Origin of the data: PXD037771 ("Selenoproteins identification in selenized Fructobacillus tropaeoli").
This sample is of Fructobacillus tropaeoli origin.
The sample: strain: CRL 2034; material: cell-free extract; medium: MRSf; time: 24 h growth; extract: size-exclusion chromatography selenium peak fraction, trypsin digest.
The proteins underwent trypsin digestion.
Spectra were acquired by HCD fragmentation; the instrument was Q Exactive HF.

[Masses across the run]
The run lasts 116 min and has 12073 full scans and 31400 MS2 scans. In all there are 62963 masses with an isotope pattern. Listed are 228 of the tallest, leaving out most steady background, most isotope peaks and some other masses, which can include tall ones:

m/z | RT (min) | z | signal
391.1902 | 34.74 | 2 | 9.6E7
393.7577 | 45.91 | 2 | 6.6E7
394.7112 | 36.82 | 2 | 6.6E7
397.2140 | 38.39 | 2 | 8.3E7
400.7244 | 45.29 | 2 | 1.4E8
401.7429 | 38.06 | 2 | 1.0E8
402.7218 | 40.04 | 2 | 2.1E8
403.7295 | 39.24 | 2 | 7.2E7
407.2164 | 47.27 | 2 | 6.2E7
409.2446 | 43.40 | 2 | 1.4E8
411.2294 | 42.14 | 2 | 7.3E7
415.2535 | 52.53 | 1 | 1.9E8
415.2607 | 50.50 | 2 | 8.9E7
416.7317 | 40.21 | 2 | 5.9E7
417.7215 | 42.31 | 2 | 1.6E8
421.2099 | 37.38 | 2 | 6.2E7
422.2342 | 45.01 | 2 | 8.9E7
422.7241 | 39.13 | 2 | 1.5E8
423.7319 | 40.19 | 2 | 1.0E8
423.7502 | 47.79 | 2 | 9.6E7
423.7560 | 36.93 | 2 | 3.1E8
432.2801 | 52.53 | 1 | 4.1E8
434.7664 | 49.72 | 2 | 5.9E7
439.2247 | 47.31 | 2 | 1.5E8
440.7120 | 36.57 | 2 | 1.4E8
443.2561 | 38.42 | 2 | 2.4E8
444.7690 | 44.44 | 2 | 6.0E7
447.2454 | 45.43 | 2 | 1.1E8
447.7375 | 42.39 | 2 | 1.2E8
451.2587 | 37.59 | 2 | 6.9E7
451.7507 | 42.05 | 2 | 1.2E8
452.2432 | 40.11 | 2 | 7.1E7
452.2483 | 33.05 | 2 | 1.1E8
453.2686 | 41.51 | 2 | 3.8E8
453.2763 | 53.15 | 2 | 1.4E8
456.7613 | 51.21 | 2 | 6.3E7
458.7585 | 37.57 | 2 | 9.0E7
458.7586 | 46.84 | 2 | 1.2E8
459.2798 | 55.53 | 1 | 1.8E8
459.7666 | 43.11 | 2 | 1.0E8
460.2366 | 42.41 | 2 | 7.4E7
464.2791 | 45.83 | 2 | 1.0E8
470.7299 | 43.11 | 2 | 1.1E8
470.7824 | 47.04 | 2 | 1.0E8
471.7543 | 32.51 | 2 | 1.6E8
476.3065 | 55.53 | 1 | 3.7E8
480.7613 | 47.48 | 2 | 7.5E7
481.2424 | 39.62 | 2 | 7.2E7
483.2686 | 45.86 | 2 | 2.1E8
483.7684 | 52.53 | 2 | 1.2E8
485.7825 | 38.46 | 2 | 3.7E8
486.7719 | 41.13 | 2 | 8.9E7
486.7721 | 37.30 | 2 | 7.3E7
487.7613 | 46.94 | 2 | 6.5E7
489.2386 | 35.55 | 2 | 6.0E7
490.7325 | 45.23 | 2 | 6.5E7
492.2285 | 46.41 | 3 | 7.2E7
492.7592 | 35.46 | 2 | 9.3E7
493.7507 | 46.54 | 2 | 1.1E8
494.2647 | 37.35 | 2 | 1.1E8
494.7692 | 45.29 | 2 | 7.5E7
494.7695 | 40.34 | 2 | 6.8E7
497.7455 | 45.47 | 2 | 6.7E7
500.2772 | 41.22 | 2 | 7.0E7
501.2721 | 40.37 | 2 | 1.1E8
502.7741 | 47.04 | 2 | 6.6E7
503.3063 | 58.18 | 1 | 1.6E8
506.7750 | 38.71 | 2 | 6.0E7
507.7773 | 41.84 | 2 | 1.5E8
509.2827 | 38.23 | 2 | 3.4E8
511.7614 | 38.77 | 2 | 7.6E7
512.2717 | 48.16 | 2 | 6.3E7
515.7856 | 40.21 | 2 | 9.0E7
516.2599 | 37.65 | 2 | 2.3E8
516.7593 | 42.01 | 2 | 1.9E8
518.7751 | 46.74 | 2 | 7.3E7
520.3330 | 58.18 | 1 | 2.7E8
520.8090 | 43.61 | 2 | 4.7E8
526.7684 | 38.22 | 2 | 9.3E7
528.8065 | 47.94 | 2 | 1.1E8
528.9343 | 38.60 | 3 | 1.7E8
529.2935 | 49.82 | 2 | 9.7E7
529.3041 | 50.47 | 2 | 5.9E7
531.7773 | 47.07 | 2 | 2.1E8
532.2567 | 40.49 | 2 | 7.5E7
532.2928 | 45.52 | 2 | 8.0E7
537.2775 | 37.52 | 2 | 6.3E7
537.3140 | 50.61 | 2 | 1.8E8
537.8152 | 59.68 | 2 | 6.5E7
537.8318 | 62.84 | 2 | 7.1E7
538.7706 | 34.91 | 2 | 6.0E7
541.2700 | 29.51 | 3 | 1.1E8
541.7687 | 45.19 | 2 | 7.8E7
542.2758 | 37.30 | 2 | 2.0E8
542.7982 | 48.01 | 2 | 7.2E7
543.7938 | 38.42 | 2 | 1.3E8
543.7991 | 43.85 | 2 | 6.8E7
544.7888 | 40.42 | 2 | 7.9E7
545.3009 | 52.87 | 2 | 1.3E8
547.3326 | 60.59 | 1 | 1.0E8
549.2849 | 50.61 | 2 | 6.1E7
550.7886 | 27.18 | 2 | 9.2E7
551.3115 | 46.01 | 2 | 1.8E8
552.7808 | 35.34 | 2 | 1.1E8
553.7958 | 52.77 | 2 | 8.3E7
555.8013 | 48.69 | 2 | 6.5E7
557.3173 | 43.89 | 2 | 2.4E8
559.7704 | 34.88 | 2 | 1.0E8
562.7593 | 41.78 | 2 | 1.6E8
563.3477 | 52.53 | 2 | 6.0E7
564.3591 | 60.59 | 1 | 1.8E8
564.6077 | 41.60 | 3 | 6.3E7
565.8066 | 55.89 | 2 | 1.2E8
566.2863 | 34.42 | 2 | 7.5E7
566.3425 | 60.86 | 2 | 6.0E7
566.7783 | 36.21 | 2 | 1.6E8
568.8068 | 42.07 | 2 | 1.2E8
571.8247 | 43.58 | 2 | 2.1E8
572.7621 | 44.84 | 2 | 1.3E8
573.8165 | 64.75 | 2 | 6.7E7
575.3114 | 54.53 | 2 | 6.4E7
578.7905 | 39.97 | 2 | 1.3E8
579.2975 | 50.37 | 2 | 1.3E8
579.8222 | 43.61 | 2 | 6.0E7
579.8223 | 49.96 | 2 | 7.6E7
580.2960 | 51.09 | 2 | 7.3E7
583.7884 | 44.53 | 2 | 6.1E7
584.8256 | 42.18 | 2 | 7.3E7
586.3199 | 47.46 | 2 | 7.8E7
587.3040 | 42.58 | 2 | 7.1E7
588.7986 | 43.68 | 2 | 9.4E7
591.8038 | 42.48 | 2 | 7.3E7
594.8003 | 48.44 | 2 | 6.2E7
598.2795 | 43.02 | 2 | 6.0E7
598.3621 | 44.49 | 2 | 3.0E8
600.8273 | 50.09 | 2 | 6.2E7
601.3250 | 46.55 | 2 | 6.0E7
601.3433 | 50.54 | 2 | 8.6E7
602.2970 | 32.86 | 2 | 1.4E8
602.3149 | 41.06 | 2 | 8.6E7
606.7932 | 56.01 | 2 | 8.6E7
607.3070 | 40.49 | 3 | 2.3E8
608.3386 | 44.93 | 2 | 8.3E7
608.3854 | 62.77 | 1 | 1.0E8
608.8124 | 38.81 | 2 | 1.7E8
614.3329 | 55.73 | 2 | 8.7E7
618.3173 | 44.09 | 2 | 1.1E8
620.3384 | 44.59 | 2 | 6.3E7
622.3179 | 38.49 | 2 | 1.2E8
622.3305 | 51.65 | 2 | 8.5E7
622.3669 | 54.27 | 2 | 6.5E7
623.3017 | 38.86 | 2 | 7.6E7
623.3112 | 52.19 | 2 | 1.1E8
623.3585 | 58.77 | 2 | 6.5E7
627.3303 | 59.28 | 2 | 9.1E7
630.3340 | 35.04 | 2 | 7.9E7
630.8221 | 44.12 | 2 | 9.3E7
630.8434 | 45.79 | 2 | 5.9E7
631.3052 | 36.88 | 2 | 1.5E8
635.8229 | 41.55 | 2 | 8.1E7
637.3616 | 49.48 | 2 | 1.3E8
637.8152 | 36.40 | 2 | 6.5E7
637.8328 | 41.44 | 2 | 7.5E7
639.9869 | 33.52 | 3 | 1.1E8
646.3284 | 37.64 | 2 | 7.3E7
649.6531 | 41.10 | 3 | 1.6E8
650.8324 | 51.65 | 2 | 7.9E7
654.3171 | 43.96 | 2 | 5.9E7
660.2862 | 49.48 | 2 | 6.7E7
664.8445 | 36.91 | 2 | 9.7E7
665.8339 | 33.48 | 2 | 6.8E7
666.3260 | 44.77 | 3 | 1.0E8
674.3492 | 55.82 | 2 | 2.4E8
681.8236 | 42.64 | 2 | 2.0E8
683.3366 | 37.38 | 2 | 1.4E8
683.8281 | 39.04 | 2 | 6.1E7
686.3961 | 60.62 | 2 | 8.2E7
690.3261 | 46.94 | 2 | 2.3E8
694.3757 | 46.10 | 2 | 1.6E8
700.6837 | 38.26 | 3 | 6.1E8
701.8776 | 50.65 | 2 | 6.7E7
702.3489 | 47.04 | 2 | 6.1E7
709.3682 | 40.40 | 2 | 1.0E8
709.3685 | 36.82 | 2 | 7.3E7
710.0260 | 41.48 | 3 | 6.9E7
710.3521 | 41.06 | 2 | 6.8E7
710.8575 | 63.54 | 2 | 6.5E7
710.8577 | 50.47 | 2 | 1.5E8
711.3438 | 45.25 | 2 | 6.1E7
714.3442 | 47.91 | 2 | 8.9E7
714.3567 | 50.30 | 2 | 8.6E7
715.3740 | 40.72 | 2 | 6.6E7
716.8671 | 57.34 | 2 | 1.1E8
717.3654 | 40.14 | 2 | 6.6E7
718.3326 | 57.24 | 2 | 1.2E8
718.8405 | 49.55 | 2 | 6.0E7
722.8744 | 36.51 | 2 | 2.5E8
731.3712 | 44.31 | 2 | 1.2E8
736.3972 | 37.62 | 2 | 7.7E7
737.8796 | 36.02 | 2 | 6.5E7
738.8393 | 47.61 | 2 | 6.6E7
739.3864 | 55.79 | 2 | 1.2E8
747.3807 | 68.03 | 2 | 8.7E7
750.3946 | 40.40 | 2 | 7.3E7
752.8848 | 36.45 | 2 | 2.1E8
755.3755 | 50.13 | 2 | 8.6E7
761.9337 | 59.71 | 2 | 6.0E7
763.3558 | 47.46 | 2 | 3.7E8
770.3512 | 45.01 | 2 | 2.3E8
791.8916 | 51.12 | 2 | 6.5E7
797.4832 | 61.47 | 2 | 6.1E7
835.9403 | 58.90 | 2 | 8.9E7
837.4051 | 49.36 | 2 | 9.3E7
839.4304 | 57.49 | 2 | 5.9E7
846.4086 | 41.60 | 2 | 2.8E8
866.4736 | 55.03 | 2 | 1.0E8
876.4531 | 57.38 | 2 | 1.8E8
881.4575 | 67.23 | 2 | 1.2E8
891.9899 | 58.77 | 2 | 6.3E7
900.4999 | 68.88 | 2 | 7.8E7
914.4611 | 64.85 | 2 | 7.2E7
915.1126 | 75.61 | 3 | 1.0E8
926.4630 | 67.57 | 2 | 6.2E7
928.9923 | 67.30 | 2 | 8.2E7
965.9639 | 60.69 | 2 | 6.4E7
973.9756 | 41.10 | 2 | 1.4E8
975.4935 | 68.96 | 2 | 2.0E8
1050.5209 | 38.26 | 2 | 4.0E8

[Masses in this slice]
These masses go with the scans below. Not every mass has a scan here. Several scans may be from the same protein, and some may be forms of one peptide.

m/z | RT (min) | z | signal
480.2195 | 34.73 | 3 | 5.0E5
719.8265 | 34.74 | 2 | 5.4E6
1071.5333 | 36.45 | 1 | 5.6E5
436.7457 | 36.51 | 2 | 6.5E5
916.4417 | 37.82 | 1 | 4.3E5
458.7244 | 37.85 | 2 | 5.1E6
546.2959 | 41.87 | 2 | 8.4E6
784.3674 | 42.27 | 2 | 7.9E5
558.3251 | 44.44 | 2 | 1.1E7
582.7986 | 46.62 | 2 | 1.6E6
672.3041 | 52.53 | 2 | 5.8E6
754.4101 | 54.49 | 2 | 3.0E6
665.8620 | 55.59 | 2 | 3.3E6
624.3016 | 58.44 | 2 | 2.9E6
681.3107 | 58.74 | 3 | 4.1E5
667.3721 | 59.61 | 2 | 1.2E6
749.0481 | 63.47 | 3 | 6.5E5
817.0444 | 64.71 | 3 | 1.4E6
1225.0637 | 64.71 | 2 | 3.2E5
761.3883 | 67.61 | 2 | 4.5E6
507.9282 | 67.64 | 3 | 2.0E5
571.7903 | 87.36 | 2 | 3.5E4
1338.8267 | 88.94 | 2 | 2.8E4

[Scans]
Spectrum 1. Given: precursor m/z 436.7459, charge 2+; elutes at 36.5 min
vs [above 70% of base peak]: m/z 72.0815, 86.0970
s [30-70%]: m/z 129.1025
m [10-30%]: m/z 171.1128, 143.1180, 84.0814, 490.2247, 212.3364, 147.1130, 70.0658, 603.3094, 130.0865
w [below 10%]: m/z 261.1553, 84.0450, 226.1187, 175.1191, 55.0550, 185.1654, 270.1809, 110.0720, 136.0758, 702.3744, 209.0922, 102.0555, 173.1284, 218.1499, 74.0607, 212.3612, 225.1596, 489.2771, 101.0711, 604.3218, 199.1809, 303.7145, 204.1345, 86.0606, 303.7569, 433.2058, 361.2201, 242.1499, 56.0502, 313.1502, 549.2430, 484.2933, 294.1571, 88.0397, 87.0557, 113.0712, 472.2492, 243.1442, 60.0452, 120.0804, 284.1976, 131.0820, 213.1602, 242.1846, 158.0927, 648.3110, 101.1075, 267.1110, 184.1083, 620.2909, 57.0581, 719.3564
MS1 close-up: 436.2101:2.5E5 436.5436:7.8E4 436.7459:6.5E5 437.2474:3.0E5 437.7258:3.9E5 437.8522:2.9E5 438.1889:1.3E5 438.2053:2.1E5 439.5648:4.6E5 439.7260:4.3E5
Explained peaks: V immonium = 72.0815, K-NH3 immonium = 84.0814, L/I immonium = 86.0970, D immonium = 88.0397, K immonium = 101.1075, y1-H2O = 129.1025, y1-NH3 = 130.0865, a2 = 143.1180, y1 = 147.1130, b2 = 171.1128, VL-CO internal = 185.1654, y2 = 204.1345, VL internal = 213.1602, a3 = 242.1846, y3-H2O = 243.1442, y3 = 261.1553, b3 = 270.1809, AVL internal = 284.1976, y5 = 433.2058, y6 = 490.2247, y7 = 603.3094, y8 = 702.3744
What it could be:
1) VAVLGGDGGK: high
From: GTP cyclohydrolase 1 type 2 homolog (R53137_KAKDMLNK_00658, A0ABM9MT53)

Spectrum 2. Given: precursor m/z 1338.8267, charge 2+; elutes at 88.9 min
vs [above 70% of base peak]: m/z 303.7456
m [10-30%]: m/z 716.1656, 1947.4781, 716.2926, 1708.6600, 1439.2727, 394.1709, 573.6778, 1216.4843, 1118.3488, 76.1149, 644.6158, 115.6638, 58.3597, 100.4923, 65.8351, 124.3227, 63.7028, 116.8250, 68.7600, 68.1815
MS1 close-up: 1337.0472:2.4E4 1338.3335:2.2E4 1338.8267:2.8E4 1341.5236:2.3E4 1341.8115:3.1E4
Explained peaks: no assignments
What it could be: unassigned

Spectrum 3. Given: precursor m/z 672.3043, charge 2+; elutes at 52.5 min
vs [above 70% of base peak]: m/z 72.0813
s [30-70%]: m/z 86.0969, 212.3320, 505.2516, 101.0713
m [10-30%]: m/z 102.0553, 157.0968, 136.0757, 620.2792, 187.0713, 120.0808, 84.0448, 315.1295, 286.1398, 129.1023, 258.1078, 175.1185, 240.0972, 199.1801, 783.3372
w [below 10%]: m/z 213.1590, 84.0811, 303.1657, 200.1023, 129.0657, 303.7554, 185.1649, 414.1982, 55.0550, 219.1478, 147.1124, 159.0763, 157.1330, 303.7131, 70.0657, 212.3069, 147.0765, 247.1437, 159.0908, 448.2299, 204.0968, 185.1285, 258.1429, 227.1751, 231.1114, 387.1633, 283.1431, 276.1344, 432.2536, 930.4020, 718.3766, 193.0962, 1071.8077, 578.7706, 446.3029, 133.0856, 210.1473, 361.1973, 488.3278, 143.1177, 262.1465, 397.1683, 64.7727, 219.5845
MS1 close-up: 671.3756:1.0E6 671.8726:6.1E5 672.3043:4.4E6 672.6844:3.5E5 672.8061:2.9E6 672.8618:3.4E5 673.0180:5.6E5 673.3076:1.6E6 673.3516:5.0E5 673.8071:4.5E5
Explained peaks: V immonium = 72.0813, E-H2O immonium = 84.0448, Q immonium = 101.0713, E immonium = 102.0553, F immonium = 120.0808, a2 = 129.1023, Y immonium = 136.0757, b2 = 157.0968, GE-CO internal = 159.0763, W immonium = 159.0908, y1 = 175.1185, GE internal = 187.0713, EQ-H2O internal = 240.0972, EQ internal = 258.1078, a3 = 258.1429, QF internal = 276.1344, b3 = 286.1398, GEQ internal = 315.1295, y2 = 361.1973, b4-NH3 = 397.1683, b4 = 414.1982, y3 = 448.2299, y4 = 505.2516, y5 = 620.2792, y6 = 783.3372, y7 = 930.4020
What it could be:
1) VGEQFYDGSWR: high
From: Glucan-binding domain (YG repeat) (R53137_KAKDMLNK_00481, A0ABM9MR43)

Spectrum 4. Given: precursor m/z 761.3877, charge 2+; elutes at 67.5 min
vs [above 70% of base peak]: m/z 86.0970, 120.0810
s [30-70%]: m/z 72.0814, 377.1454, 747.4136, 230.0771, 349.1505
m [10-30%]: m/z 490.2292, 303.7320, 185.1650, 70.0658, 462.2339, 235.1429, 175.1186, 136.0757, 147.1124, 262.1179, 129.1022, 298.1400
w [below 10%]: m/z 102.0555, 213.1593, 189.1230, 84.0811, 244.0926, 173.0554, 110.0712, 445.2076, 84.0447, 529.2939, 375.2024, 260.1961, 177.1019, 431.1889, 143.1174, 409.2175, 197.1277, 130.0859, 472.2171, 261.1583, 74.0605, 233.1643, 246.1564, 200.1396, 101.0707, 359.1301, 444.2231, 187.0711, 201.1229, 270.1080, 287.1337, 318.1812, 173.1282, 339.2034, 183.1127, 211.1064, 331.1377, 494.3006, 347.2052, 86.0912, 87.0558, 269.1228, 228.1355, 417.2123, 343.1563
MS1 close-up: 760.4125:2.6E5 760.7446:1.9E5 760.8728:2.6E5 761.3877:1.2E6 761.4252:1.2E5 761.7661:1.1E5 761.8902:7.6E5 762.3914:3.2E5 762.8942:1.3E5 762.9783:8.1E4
Explained peaks: P immonium = 70.0658, V immonium = 72.0814, Q-NH3 immonium = 84.0447, L/I immonium = 86.0970, Q immonium = 101.0707, F immonium = 120.0810, Y immonium = 136.0757, b2 = 173.0554, y1 = 175.1186, LV-CO internal = 185.1650, AD internal = 187.0711, LV internal = 213.1593, b3 = 230.0771, FL-CO internal = 233.1643, y2 = 246.1564, FL internal = 261.1583, GGF internal = 262.1179, GFL internal = 318.1812, PLQ internal = 339.2034, a4 = 349.1505, GGFL internal = 375.2024, b4 = 377.1454, y3 = 409.2175, a5 = 462.2339, b5-H2O = 472.2171, b5 = 490.2292, y6 = 747.4136
What it could be:
1) DGGFLVADPLQYAR: high
From: Glucan-binding domain (YG repeat) (R53137_KAKDMLNK_00481, A0ABM9MR43)

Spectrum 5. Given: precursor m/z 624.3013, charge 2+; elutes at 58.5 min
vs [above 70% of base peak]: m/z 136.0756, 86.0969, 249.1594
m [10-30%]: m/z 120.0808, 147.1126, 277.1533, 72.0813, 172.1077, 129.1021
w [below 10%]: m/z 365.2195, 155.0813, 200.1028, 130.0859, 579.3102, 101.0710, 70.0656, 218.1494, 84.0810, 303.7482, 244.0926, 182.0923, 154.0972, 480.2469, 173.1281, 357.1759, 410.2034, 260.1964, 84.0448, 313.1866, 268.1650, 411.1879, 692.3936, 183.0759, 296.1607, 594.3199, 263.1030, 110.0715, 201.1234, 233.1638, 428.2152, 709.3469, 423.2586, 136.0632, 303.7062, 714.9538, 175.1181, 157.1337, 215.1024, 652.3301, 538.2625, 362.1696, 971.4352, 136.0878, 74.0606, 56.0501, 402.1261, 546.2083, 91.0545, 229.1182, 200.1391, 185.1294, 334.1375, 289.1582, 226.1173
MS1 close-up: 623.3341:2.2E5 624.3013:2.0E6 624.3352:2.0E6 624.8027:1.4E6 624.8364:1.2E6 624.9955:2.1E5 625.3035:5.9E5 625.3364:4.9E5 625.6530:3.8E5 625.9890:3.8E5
Explained peaks: K-NH3 immonium = 84.0810, L/I immonium = 86.0969, F immonium = 120.0808, y1-H2O = 129.1021, y1-NH3 = 130.0859, Y immonium = 136.0756, y1 = 147.1126, a2 = 249.1594, y2 = 260.1964, FD internal = 263.1030, b2 = 277.1533, DDNG internal = 402.1261, y3 = 423.2586, y5 = 594.3199, y6 = 709.3469, y8 = 971.4352
What it could be:
1) YLFDDNGYLK: high
From: Glucan-binding domain (YG repeat) (R53137_KAKDMLNK_00481, A0ABM9MR43)
Probably mixed in: QAIDQIVDFAK/2 at m/z 624.34, with b2 = 200.1028, y2 = 218.1494, b3 = 313.1866, y3 = 365.2195, b4 = 428.2152, y5 = 579.3102, y6 = 692.3936

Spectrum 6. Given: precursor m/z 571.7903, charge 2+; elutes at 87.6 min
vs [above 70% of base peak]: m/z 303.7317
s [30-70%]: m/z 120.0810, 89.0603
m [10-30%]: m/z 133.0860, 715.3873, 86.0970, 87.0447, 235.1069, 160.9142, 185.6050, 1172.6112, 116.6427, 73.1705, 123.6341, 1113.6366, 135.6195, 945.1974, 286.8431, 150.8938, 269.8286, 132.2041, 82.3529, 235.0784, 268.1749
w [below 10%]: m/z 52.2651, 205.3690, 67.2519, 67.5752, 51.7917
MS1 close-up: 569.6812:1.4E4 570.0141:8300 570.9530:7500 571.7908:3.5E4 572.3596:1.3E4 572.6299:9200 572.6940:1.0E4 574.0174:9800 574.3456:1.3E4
Explained peaks: no assignments
What it could be: no peptide assigned

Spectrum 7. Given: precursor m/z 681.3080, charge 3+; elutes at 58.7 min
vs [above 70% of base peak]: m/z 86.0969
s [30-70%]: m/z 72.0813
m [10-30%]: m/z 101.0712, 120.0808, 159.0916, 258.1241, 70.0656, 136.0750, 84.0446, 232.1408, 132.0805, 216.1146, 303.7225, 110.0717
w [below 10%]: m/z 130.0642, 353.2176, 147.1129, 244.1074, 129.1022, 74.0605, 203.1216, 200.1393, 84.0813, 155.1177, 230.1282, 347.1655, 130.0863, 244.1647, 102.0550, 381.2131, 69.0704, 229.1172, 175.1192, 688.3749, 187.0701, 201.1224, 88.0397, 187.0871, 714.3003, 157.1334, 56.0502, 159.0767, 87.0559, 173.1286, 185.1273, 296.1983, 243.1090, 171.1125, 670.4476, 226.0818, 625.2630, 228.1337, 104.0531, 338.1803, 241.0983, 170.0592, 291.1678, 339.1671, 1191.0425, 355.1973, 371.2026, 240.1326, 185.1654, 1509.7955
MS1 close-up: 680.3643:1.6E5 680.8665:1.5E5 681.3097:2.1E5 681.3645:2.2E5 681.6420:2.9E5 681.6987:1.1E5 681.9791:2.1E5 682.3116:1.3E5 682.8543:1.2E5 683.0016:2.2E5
Explained peaks: V immonium = 72.0813, Q-NH3 immonium = 84.0446, L/I immonium = 86.0969, N immonium = 87.0559, D immonium = 88.0397, Q immonium = 101.0712, H immonium = 110.0717, F immonium = 120.0808, Y immonium = 136.0750, W immonium = 159.0916, y1 = 175.1192, NI-CO internal = 200.1393, a2 = 216.1146, NI internal = 228.1337, y2 = 232.1408, QN internal = 243.1090, b2 = 244.1074, y3 = 347.1655, y5 = 625.2630
What it could be:
1) GWQNIYGQSVHFYDDGR: fairly high
From: Glucan-binding domain (YG repeat) (R53137_KAKDMLNK_00481, A0ABM9MR43)

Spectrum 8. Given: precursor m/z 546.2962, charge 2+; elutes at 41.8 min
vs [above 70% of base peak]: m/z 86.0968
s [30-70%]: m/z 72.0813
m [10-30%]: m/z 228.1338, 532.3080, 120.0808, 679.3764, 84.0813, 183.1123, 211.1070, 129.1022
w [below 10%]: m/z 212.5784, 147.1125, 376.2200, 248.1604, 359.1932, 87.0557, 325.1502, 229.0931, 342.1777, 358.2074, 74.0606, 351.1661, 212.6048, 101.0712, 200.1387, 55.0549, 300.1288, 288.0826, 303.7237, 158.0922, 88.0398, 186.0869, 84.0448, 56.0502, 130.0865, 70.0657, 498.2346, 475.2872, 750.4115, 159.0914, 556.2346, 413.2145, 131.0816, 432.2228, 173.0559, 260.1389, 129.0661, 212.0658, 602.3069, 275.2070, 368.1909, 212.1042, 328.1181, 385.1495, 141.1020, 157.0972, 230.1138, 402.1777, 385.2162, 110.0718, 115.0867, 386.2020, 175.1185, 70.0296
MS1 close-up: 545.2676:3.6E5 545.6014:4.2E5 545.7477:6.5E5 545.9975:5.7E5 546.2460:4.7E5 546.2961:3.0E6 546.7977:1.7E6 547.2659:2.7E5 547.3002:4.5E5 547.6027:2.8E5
Explained peaks: V immonium = 72.0813, T immonium = 74.0606, Q-NH3 immonium = 84.0448, K-NH3 immonium = 84.0813, L/I immonium = 86.0968, N immonium = 87.0557, Q immonium = 101.0712, F immonium = 120.0808, y1-H2O = 129.1022, y1-NH3 = 130.0865, y1 = 147.1125, GV internal = 157.0972, NA-CO internal = 158.0922, NA internal = 186.0869, a2 = 200.1387, b2-NH3 = 211.1070, QT-H2O internal = 212.1042, b2 = 228.1338, NN internal = 229.0931, QT internal = 230.1138, y2 = 248.1604, NNA internal = 300.1288, b3-NH3 = 325.1502, b3 = 342.1777, y3-H2O = 358.2074, y3-NH3 = 359.1932, y3 = 376.2200, a4 = 385.2162, GVQT internal = 386.2020, b4 = 413.2145, FGVQ internal = 432.2228, y4 = 475.2872, y5 = 532.3080, y6 = 679.3764, y7 = 750.4115
What it could be:
1) LNNAFGVQTK: high
From: Glucan-binding domain (YG repeat) (R53137_KAKDMLNK_00481, A0ABM9MR43)

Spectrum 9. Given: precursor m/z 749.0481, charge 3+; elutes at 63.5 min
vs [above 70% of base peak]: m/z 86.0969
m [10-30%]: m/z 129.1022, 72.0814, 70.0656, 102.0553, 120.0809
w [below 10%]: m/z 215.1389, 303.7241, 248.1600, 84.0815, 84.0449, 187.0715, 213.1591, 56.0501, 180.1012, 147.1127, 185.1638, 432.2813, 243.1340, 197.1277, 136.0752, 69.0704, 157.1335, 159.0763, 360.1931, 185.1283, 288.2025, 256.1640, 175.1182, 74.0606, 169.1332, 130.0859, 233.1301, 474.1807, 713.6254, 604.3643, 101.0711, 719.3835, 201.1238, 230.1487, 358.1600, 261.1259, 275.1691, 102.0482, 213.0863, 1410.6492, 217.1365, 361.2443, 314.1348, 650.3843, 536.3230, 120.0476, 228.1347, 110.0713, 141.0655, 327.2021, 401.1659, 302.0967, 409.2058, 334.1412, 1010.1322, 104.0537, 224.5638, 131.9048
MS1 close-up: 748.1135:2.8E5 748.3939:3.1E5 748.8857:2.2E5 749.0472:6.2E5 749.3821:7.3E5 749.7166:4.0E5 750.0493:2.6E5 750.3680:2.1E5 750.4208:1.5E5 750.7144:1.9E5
Explained peaks: P immonium = 70.0656, V immonium = 72.0814, y1++ = 74.0606, E-H2O immonium = 84.0449, K-NH3 immonium = 84.0815, L/I immonium = 86.0969, E immonium = 102.0553, F immonium = 120.0809, y1-H2O = 129.1022, y1-NH3 = 130.0859, y1 = 147.1127, AI-CO internal = 157.1335, GE-CO internal = 159.0763, PV-CO internal = 169.1332, AI internal = 185.1283, GE internal = 187.0715, PV internal = 197.1277, IT internal = 215.1389, y2-H2O = 230.1487, EI internal = 243.1340, y2 = 248.1600, AAI internal = 256.1640, DAD internal = 302.0967, FGE internal = 334.1412, IED internal = 358.1600, y3 = 361.2443, PPVD internal = 409.2058, y4 = 432.2813, y6 = 604.3643, b6 = 650.3843
What it could be:
1) KPPVDLFGEIEDADDTAAITK: fairly high
From: MurR/RpiR family (R53137_KAKDMLNK_01274, A0ABN9Z1F3)

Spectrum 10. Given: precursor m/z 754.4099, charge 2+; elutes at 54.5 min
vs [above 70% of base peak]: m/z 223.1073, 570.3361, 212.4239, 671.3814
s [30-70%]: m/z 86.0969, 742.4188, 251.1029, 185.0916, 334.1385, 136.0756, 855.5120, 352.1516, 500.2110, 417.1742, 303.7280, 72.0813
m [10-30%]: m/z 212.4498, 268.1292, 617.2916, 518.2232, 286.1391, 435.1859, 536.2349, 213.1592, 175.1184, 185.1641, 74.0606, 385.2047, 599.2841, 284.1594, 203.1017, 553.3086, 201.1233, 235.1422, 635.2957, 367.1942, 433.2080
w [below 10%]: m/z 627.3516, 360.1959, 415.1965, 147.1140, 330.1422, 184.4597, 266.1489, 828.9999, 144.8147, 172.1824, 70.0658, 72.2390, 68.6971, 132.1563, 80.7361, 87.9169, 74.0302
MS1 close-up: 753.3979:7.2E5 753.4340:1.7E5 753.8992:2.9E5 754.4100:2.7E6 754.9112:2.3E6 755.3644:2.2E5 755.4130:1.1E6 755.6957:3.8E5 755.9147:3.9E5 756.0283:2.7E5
Explained peaks: P immonium = 70.0658, V immonium = 72.0813, T immonium = 74.0606, L/I immonium = 86.0969, Y immonium = 136.0756, y1 = 175.1184, TT-H2O internal = 185.0916, VL-CO internal = 185.1641, TV internal = 201.1233, TT internal = 203.1017, VL internal = 213.1592, a2 = 223.1073, b2 = 251.1029, b3-H2O = 334.1385, b3 = 352.1516, y3 = 360.1959, b4-H2O = 435.1859, b5-H2O = 536.2349, y5-NH3 = 553.3086, y5 = 570.3361, b6-H2O = 635.2957, y6 = 671.3814, y7 = 742.4188, y8 = 855.5120
What it could be:
1) SYTTTVLATPLANR: high
From: Glucan-binding domain (YG repeat) (R53137_KAKDMLNK_00481, A0ABM9MR43)

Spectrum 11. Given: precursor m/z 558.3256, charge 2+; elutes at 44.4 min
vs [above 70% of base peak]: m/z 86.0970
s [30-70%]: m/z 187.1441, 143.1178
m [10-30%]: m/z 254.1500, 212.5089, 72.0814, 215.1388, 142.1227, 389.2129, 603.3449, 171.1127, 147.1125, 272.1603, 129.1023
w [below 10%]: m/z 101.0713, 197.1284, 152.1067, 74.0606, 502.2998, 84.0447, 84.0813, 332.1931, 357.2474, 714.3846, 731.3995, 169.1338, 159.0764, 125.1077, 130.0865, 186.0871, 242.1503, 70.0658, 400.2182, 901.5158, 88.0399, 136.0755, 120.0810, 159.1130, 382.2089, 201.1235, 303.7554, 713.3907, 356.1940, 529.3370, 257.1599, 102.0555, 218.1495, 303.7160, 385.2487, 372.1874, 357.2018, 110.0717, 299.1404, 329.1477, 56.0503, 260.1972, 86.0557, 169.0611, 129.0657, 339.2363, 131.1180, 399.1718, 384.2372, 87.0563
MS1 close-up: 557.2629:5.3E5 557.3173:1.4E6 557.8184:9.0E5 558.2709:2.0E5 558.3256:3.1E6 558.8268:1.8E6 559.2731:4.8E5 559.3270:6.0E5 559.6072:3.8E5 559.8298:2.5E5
Explained peaks: T immonium = 74.0606, Q-NH3 immonium = 84.0447, K-NH3 immonium = 84.0813, L/I immonium = 86.0970, Q immonium = 101.0713, y1-H2O = 129.1023, y1-NH3 = 130.0865, GL-CO internal = 143.1178, y1 = 147.1125, TG internal = 159.0764, GL internal = 171.1127, GQ internal = 186.0871, a2 = 187.1441, b2-H2O = 197.1284, b2 = 215.1388, LQ internal = 242.1503, b3-H2O = 254.1500, y2-H2O = 257.1599, b3 = 272.1603, y3 = 332.1931, IGGQ internal = 356.1940, y7-H2O++ = 357.2018, a4 = 357.2474, y4-NH3 = 372.1874, b4 = 385.2487, y4 = 389.2129, TGLQ internal = 400.2182, y5 = 502.2998, y6 = 603.3449, y7-H2O = 713.3907, y7-NH3 = 714.3846, y7 = 731.3995, y9 = 901.5158
What it could be:
1) LTGLQTIGGQK: high
From: Glucan-binding domain (YG repeat) (R53137_KAKDMLNK_00481, A0ABM9MR43)

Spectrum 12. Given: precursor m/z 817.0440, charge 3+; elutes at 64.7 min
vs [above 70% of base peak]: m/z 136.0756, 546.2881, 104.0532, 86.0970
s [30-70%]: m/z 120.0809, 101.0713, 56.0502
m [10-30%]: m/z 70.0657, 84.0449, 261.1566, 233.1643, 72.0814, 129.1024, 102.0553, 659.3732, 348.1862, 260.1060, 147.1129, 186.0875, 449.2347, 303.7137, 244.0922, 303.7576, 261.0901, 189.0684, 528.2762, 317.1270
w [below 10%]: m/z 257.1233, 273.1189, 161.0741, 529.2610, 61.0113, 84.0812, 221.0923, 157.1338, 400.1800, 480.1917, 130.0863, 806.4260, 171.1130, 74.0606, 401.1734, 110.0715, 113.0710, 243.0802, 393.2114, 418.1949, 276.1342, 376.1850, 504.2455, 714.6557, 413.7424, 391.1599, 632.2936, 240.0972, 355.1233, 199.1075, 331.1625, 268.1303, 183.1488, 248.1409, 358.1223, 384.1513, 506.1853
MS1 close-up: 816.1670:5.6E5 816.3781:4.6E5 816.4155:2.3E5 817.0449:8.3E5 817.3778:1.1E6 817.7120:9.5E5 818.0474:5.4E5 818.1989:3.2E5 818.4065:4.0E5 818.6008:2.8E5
Explained peaks: P immonium = 70.0657, y1++ = 74.0606, E-H2O immonium = 84.0449, K-NH3 immonium = 84.0812, L/I immonium = 86.0970, Q immonium = 101.0713, E immonium = 102.0553, M immonium = 104.0532, F immonium = 120.0809, y1-H2O = 129.1024, y1-NH3 = 130.0863, Y immonium = 136.0756, y1 = 147.1129, GM-CO internal = 161.0741, PT-CO internal = 171.1130, GQ internal = 186.0875, GM internal = 189.0684, PT internal = 199.1075, YG internal = 221.0923, a2 = 233.1643, ME-H2O internal = 243.0802, DQ internal = 244.0922, QF-CO internal = 248.1409, QQ internal = 257.1233, QM internal = 260.1060, ME internal = 261.0901, b2 = 261.1566, QSG internal = 273.1189, QF internal = 276.1342, GQM internal = 317.1270, y3-NH3 = 331.1625, y3 = 348.1862, b3 = 376.1850, FDQ internal = 391.1599, PTSN internal = 400.1800, y4 = 449.2347, YGMQ internal = 480.1917, b4 = 504.2455, y5-H2O = 528.2762, y5-NH3 = 529.2610, y5 = 546.2881, b5 = 632.2936, y6 = 659.3732, y7 = 806.4260
What it could be:
1) LFDQQSGQMEYGMQFLPTSNK: high
From: Glucan-binding domain (YG repeat) (R53137_KAKDMLNK_00481, A0ABM9MR43)

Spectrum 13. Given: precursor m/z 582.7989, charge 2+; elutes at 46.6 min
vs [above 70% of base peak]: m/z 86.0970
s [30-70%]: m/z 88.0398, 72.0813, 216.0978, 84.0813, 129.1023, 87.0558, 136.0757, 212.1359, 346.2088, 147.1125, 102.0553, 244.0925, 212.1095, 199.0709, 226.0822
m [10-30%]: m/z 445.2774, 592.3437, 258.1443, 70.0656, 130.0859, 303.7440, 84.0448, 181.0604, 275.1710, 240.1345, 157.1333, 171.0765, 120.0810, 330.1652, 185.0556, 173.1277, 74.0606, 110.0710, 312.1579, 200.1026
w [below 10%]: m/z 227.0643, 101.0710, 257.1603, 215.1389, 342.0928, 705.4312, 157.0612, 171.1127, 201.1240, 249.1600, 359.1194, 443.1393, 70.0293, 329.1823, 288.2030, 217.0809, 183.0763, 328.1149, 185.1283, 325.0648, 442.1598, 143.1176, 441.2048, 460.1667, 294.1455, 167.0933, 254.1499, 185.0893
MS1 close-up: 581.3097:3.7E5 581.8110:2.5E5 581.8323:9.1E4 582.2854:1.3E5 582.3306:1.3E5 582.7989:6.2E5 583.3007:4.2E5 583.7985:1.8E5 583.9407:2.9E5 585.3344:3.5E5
Explained peaks: V immonium = 72.0813, T immonium = 74.0606, E-H2O immonium = 84.0448, K-NH3 immonium = 84.0813, L/I immonium = 86.0970, a1 = 87.0558, D immonium = 88.0398, Q immonium = 101.0710, E immonium = 102.0553, F immonium = 120.0810, y1-H2O = 129.1023, y1-NH3 = 130.0859, VA-CO internal = 143.1176, y1 = 147.1125, VA internal = 171.1127, DT-H2O internal = 199.0709, AQ internal = 200.1026, TL internal = 215.1389, a2 = 216.0978, DT internal = 217.0809, b2-H2O = 226.0822, b2-NH3 = 227.0643, b2 = 244.0925, y2-H2O = 257.1603, y2-NH3 = 258.1443, y2 = 275.1710, y3-NH3 = 329.1823, DTL internal = 330.1652, b3-NH3 = 342.0928, y3 = 346.2088, b3 = 359.1194, b4-H2O = 442.1598, b4-NH3 = 443.1393, y4 = 445.2774, b4 = 460.1667, y5 = 592.3437, y6 = 705.4312
What it could be:
1) NEDTLFVAQK: high
From: MurR/RpiR family (R53137_KAKDMLNK_01274, A0ABN9Z1F3)

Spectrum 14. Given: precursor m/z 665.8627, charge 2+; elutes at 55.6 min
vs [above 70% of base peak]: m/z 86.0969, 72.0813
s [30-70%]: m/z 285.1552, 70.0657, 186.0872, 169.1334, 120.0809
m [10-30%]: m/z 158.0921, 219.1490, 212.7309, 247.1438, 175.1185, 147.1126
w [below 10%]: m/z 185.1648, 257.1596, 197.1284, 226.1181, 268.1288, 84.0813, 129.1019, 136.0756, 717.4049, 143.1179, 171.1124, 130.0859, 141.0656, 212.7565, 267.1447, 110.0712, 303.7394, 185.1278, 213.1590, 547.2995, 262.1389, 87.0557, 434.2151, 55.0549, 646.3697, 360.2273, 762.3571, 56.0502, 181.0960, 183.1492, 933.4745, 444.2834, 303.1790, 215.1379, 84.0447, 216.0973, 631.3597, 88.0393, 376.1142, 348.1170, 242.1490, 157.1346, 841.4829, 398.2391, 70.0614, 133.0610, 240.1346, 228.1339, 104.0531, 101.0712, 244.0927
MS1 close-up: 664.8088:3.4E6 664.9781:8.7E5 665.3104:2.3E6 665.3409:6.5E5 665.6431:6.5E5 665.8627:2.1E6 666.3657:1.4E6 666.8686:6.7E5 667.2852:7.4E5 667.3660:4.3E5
Explained peaks: no assignments
What it could be: unassigned

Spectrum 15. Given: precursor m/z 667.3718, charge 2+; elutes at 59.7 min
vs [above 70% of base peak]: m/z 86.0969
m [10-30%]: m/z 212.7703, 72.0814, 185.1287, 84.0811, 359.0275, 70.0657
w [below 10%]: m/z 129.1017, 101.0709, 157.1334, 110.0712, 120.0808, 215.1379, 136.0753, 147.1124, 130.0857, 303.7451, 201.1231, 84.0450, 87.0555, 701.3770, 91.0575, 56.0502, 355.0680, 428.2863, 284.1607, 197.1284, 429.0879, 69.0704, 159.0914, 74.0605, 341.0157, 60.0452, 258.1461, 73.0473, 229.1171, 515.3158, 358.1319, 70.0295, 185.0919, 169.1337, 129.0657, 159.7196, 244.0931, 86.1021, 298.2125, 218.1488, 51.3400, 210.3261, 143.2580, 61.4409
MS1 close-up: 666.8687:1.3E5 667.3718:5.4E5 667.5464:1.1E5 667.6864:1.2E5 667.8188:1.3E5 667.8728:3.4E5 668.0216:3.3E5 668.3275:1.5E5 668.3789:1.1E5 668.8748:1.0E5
Explained peaks: S immonium = 60.0452, P immonium = 70.0657, T immonium = 74.0605, K-NH3 immonium = 84.0811, L/I immonium = 86.0969, F immonium = 120.0808, y1-H2O = 129.1017, y1-NH3 = 130.0857, y1 = 147.1124, a2 = 157.1334, SP internal = 185.0919, b2 = 185.1287, IT-H2O internal = 197.1284, y2-NH3 = 201.1231, IT internal = 215.1379, y2 = 218.1488, b3 = 298.2125, y4 = 428.2863, y5 = 515.3158, y7 = 701.3770
What it could be:
1) IAITSFADSPLAK: high
From: MurR/RpiR family (R53137_KAKDMLNK_01274, A0ABN9Z1F3)

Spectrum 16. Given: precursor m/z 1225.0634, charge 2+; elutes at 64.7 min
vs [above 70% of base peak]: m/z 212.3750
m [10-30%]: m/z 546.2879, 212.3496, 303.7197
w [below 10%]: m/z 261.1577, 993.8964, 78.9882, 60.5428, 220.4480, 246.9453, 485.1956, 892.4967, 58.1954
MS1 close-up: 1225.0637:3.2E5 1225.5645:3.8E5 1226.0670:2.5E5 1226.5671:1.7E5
Explained peaks: b2 = 261.1577, y5 = 546.2879
What it could be:
1) LFDQQSGQMEYGMQFLPTSNK: low
From: Glucan-binding domain (YG repeat) (R53137_KAKDMLNK_00481, A0ABM9MR43), if the peptide is right

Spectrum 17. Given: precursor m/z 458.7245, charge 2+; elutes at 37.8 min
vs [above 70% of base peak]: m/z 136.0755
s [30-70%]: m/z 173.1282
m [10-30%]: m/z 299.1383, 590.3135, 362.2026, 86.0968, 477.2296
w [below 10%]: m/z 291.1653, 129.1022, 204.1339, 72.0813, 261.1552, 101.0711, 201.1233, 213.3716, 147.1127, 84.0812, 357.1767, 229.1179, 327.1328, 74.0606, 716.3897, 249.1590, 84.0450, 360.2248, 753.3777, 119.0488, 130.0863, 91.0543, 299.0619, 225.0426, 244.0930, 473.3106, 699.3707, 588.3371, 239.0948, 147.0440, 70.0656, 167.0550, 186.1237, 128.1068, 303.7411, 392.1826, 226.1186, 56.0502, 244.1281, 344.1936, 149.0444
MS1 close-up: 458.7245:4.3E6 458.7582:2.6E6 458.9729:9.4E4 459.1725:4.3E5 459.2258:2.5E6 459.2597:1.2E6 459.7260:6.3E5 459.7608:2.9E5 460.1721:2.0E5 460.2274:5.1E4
Explained peaks: K-NH3 immonium = 84.0812, L/I immonium = 86.0968, y1-H2O = 129.1022, y1-NH3 = 130.0863, Y immonium = 136.0755, y1 = 147.1127, y2-H2O = 186.1237, y2 = 204.1339, ID internal = 229.1179, y3 = 291.1653, a2 = 299.1383, b2 = 327.1328, y4-H2O = 344.1936, y4 = 362.2026, YID internal = 392.1826, y5 = 477.2296, y6 = 590.3135, y7 = 753.3777
What it could be:
1) YYIDASGK: high
From: Glucan-binding domain (YG repeat) (R53137_KAKDMLNK_00481, A0ABM9MR43)
Probably mixed in: TVQDLVNK/2 at m/z 458.76, with b2 = 201.1233, y2 = 261.1552, y3 = 360.2248, y4 = 473.3106, y5 = 588.3371, y6 = 716.3897

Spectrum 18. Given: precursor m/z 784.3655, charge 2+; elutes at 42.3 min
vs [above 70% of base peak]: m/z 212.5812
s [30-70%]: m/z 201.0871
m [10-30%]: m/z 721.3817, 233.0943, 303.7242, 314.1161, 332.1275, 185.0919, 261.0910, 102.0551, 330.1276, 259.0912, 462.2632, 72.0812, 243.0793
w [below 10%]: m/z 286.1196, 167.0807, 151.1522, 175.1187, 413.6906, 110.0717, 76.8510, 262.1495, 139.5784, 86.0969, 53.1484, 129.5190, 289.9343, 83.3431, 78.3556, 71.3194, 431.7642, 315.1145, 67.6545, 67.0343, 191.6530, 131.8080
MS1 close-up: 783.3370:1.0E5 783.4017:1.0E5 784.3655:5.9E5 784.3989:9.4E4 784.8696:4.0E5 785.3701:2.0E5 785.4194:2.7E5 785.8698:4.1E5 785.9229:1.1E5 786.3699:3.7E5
Explained peaks: V immonium = 72.0812, L/I immonium = 86.0969, a1 = 102.0551, y1 = 175.1187, a2 = 233.0943, b2-H2O = 243.0793, b2 = 261.0910, y2 = 262.1495, b3-H2O = 314.1161, AEE internal = 330.1276, b3 = 332.1275, y4 = 462.2632, y7 = 721.3817
What it could be:
1) EMAEETGVSTASISR: fairly high
From: MurR/RpiR family (R53137_KAKDMLNK_01274, A0ABN9Z1F3)

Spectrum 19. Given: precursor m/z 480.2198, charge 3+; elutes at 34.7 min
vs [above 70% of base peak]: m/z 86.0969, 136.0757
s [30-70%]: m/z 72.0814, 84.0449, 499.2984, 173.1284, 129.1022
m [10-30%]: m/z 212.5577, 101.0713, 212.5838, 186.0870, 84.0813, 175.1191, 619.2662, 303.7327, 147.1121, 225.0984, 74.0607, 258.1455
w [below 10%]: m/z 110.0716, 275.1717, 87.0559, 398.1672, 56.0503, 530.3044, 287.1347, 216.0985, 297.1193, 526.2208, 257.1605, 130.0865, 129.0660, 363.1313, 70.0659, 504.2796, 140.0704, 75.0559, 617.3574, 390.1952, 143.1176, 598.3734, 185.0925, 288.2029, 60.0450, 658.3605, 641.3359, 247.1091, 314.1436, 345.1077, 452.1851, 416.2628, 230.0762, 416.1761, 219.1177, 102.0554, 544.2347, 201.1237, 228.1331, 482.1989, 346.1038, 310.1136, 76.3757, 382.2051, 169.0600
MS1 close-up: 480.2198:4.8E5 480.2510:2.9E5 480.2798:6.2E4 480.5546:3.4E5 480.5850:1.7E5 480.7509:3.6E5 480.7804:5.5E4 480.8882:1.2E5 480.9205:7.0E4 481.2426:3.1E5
Explained peaks: y1++ = 74.0607, E-H2O immonium = 84.0449, K-NH3 immonium = 84.0813, L/I immonium = 86.0969, N immonium = 87.0559, Q immonium = 101.0713, a1 = 102.0554, y1-H2O = 129.1022, y1-NH3 = 130.0865, Y immonium = 136.0757, y1 = 147.1121, y2-H2O = 257.1605, y2-NH3 = 258.1455, y2 = 275.1717, TGQ internal = 287.1347, GQQ internal = 314.1436, y3 = 390.1952, b4-H2O = 398.1672, b4 = 416.1761, b5-H2O = 526.2208, b5 = 544.2347, y5 = 619.2662
What it could be:
1) ETGQQYLNDDQK: high
From: Glucan-binding domain (YG repeat) (R53137_KAKDMLNK_00481, A0ABM9MR43)

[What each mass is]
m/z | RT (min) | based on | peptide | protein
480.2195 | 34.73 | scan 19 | ETGQQYLNDDQK | Glucan-binding domain (YG repeat) (A0ABM9MR43)
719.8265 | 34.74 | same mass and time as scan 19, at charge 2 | ETGQQYLNDDQK | Glucan-binding domain (YG repeat) (A0ABM9MR43)
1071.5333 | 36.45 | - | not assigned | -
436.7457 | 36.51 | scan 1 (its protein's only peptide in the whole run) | VAVLGGDGGK | GTP cyclohydrolase 1 type 2 homolog (A0ABM9MT53) (rests on one peptide)
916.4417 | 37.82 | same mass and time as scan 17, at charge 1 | YYIDASGK | Glucan-binding domain (YG repeat) (A0ABM9MR43)
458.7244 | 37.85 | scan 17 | YYIDASGK | Glucan-binding domain (YG repeat) (A0ABM9MR43)
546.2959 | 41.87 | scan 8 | LNNAFGVQTK | Glucan-binding domain (YG repeat) (A0ABM9MR43)
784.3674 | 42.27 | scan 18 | EMAEETGVSTASISR | MurR/RpiR family (A0ABN9Z1F3)
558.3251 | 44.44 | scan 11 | LTGLQTIGGQK | Glucan-binding domain (YG repeat) (A0ABM9MR43)
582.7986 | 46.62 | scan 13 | NEDTLFVAQK | MurR/RpiR family (A0ABN9Z1F3)
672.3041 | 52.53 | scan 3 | VGEQFYDGSWR | Glucan-binding domain (YG repeat) (A0ABM9MR43)
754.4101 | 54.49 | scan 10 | SYTTTVLATPLANR | Glucan-binding domain (YG repeat) (A0ABM9MR43)
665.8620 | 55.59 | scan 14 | not assigned | -
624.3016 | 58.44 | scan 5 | YLFDDNGYLK | Glucan-binding domain (YG repeat) (A0ABM9MR43)
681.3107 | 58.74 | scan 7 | GWQNIYGQSVHFYDDGR | Glucan-binding domain (YG repeat) (A0ABM9MR43)
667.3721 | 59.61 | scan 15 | IAITSFADSPLAK | MurR/RpiR family (A0ABN9Z1F3)
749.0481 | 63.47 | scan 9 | KPPVDLFGEIEDADDTAAITK | MurR/RpiR family (A0ABN9Z1F3)
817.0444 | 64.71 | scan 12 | LFDQQSGQMEYGMQFLPTSNK | Glucan-binding domain (YG repeat) (A0ABM9MR43)
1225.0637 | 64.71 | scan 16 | LFDQQSGQMEYGMQFLPTSNK (uncertain) | Glucan-binding domain (YG repeat) (A0ABM9MR43), if the peptide is right
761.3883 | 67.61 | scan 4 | DGGFLVADPLQYAR | Glucan-binding domain (YG repeat) (A0ABM9MR43)
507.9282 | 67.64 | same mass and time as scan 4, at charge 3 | DGGFLVADPLQYAR | Glucan-binding domain (YG repeat) (A0ABM9MR43)
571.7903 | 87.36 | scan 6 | not assigned | -
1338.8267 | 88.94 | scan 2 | not assigned | -

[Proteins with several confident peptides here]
- Scans 3, 4, 5, 7, 8, 10, 11, 12, 17 and 19: 10 peptides of Glucan-binding domain (YG repeat) (R53137_KAKDMLNK_00481, A0ABM9MR43). These scans cover residues 114-121, 123-175, 229-240, 496-512, 586-609 and 656-669 of its 703 residues. Scan 16 may belong here too.
- Scans 9, 13, 15 and 18: 4 peptides of MurR/RpiR family (R53137_KAKDMLNK_01274, A0ABN9Z1F3). These scans cover residues 41-55, 79-99, 191-200 and 209-221 of its 283 residues.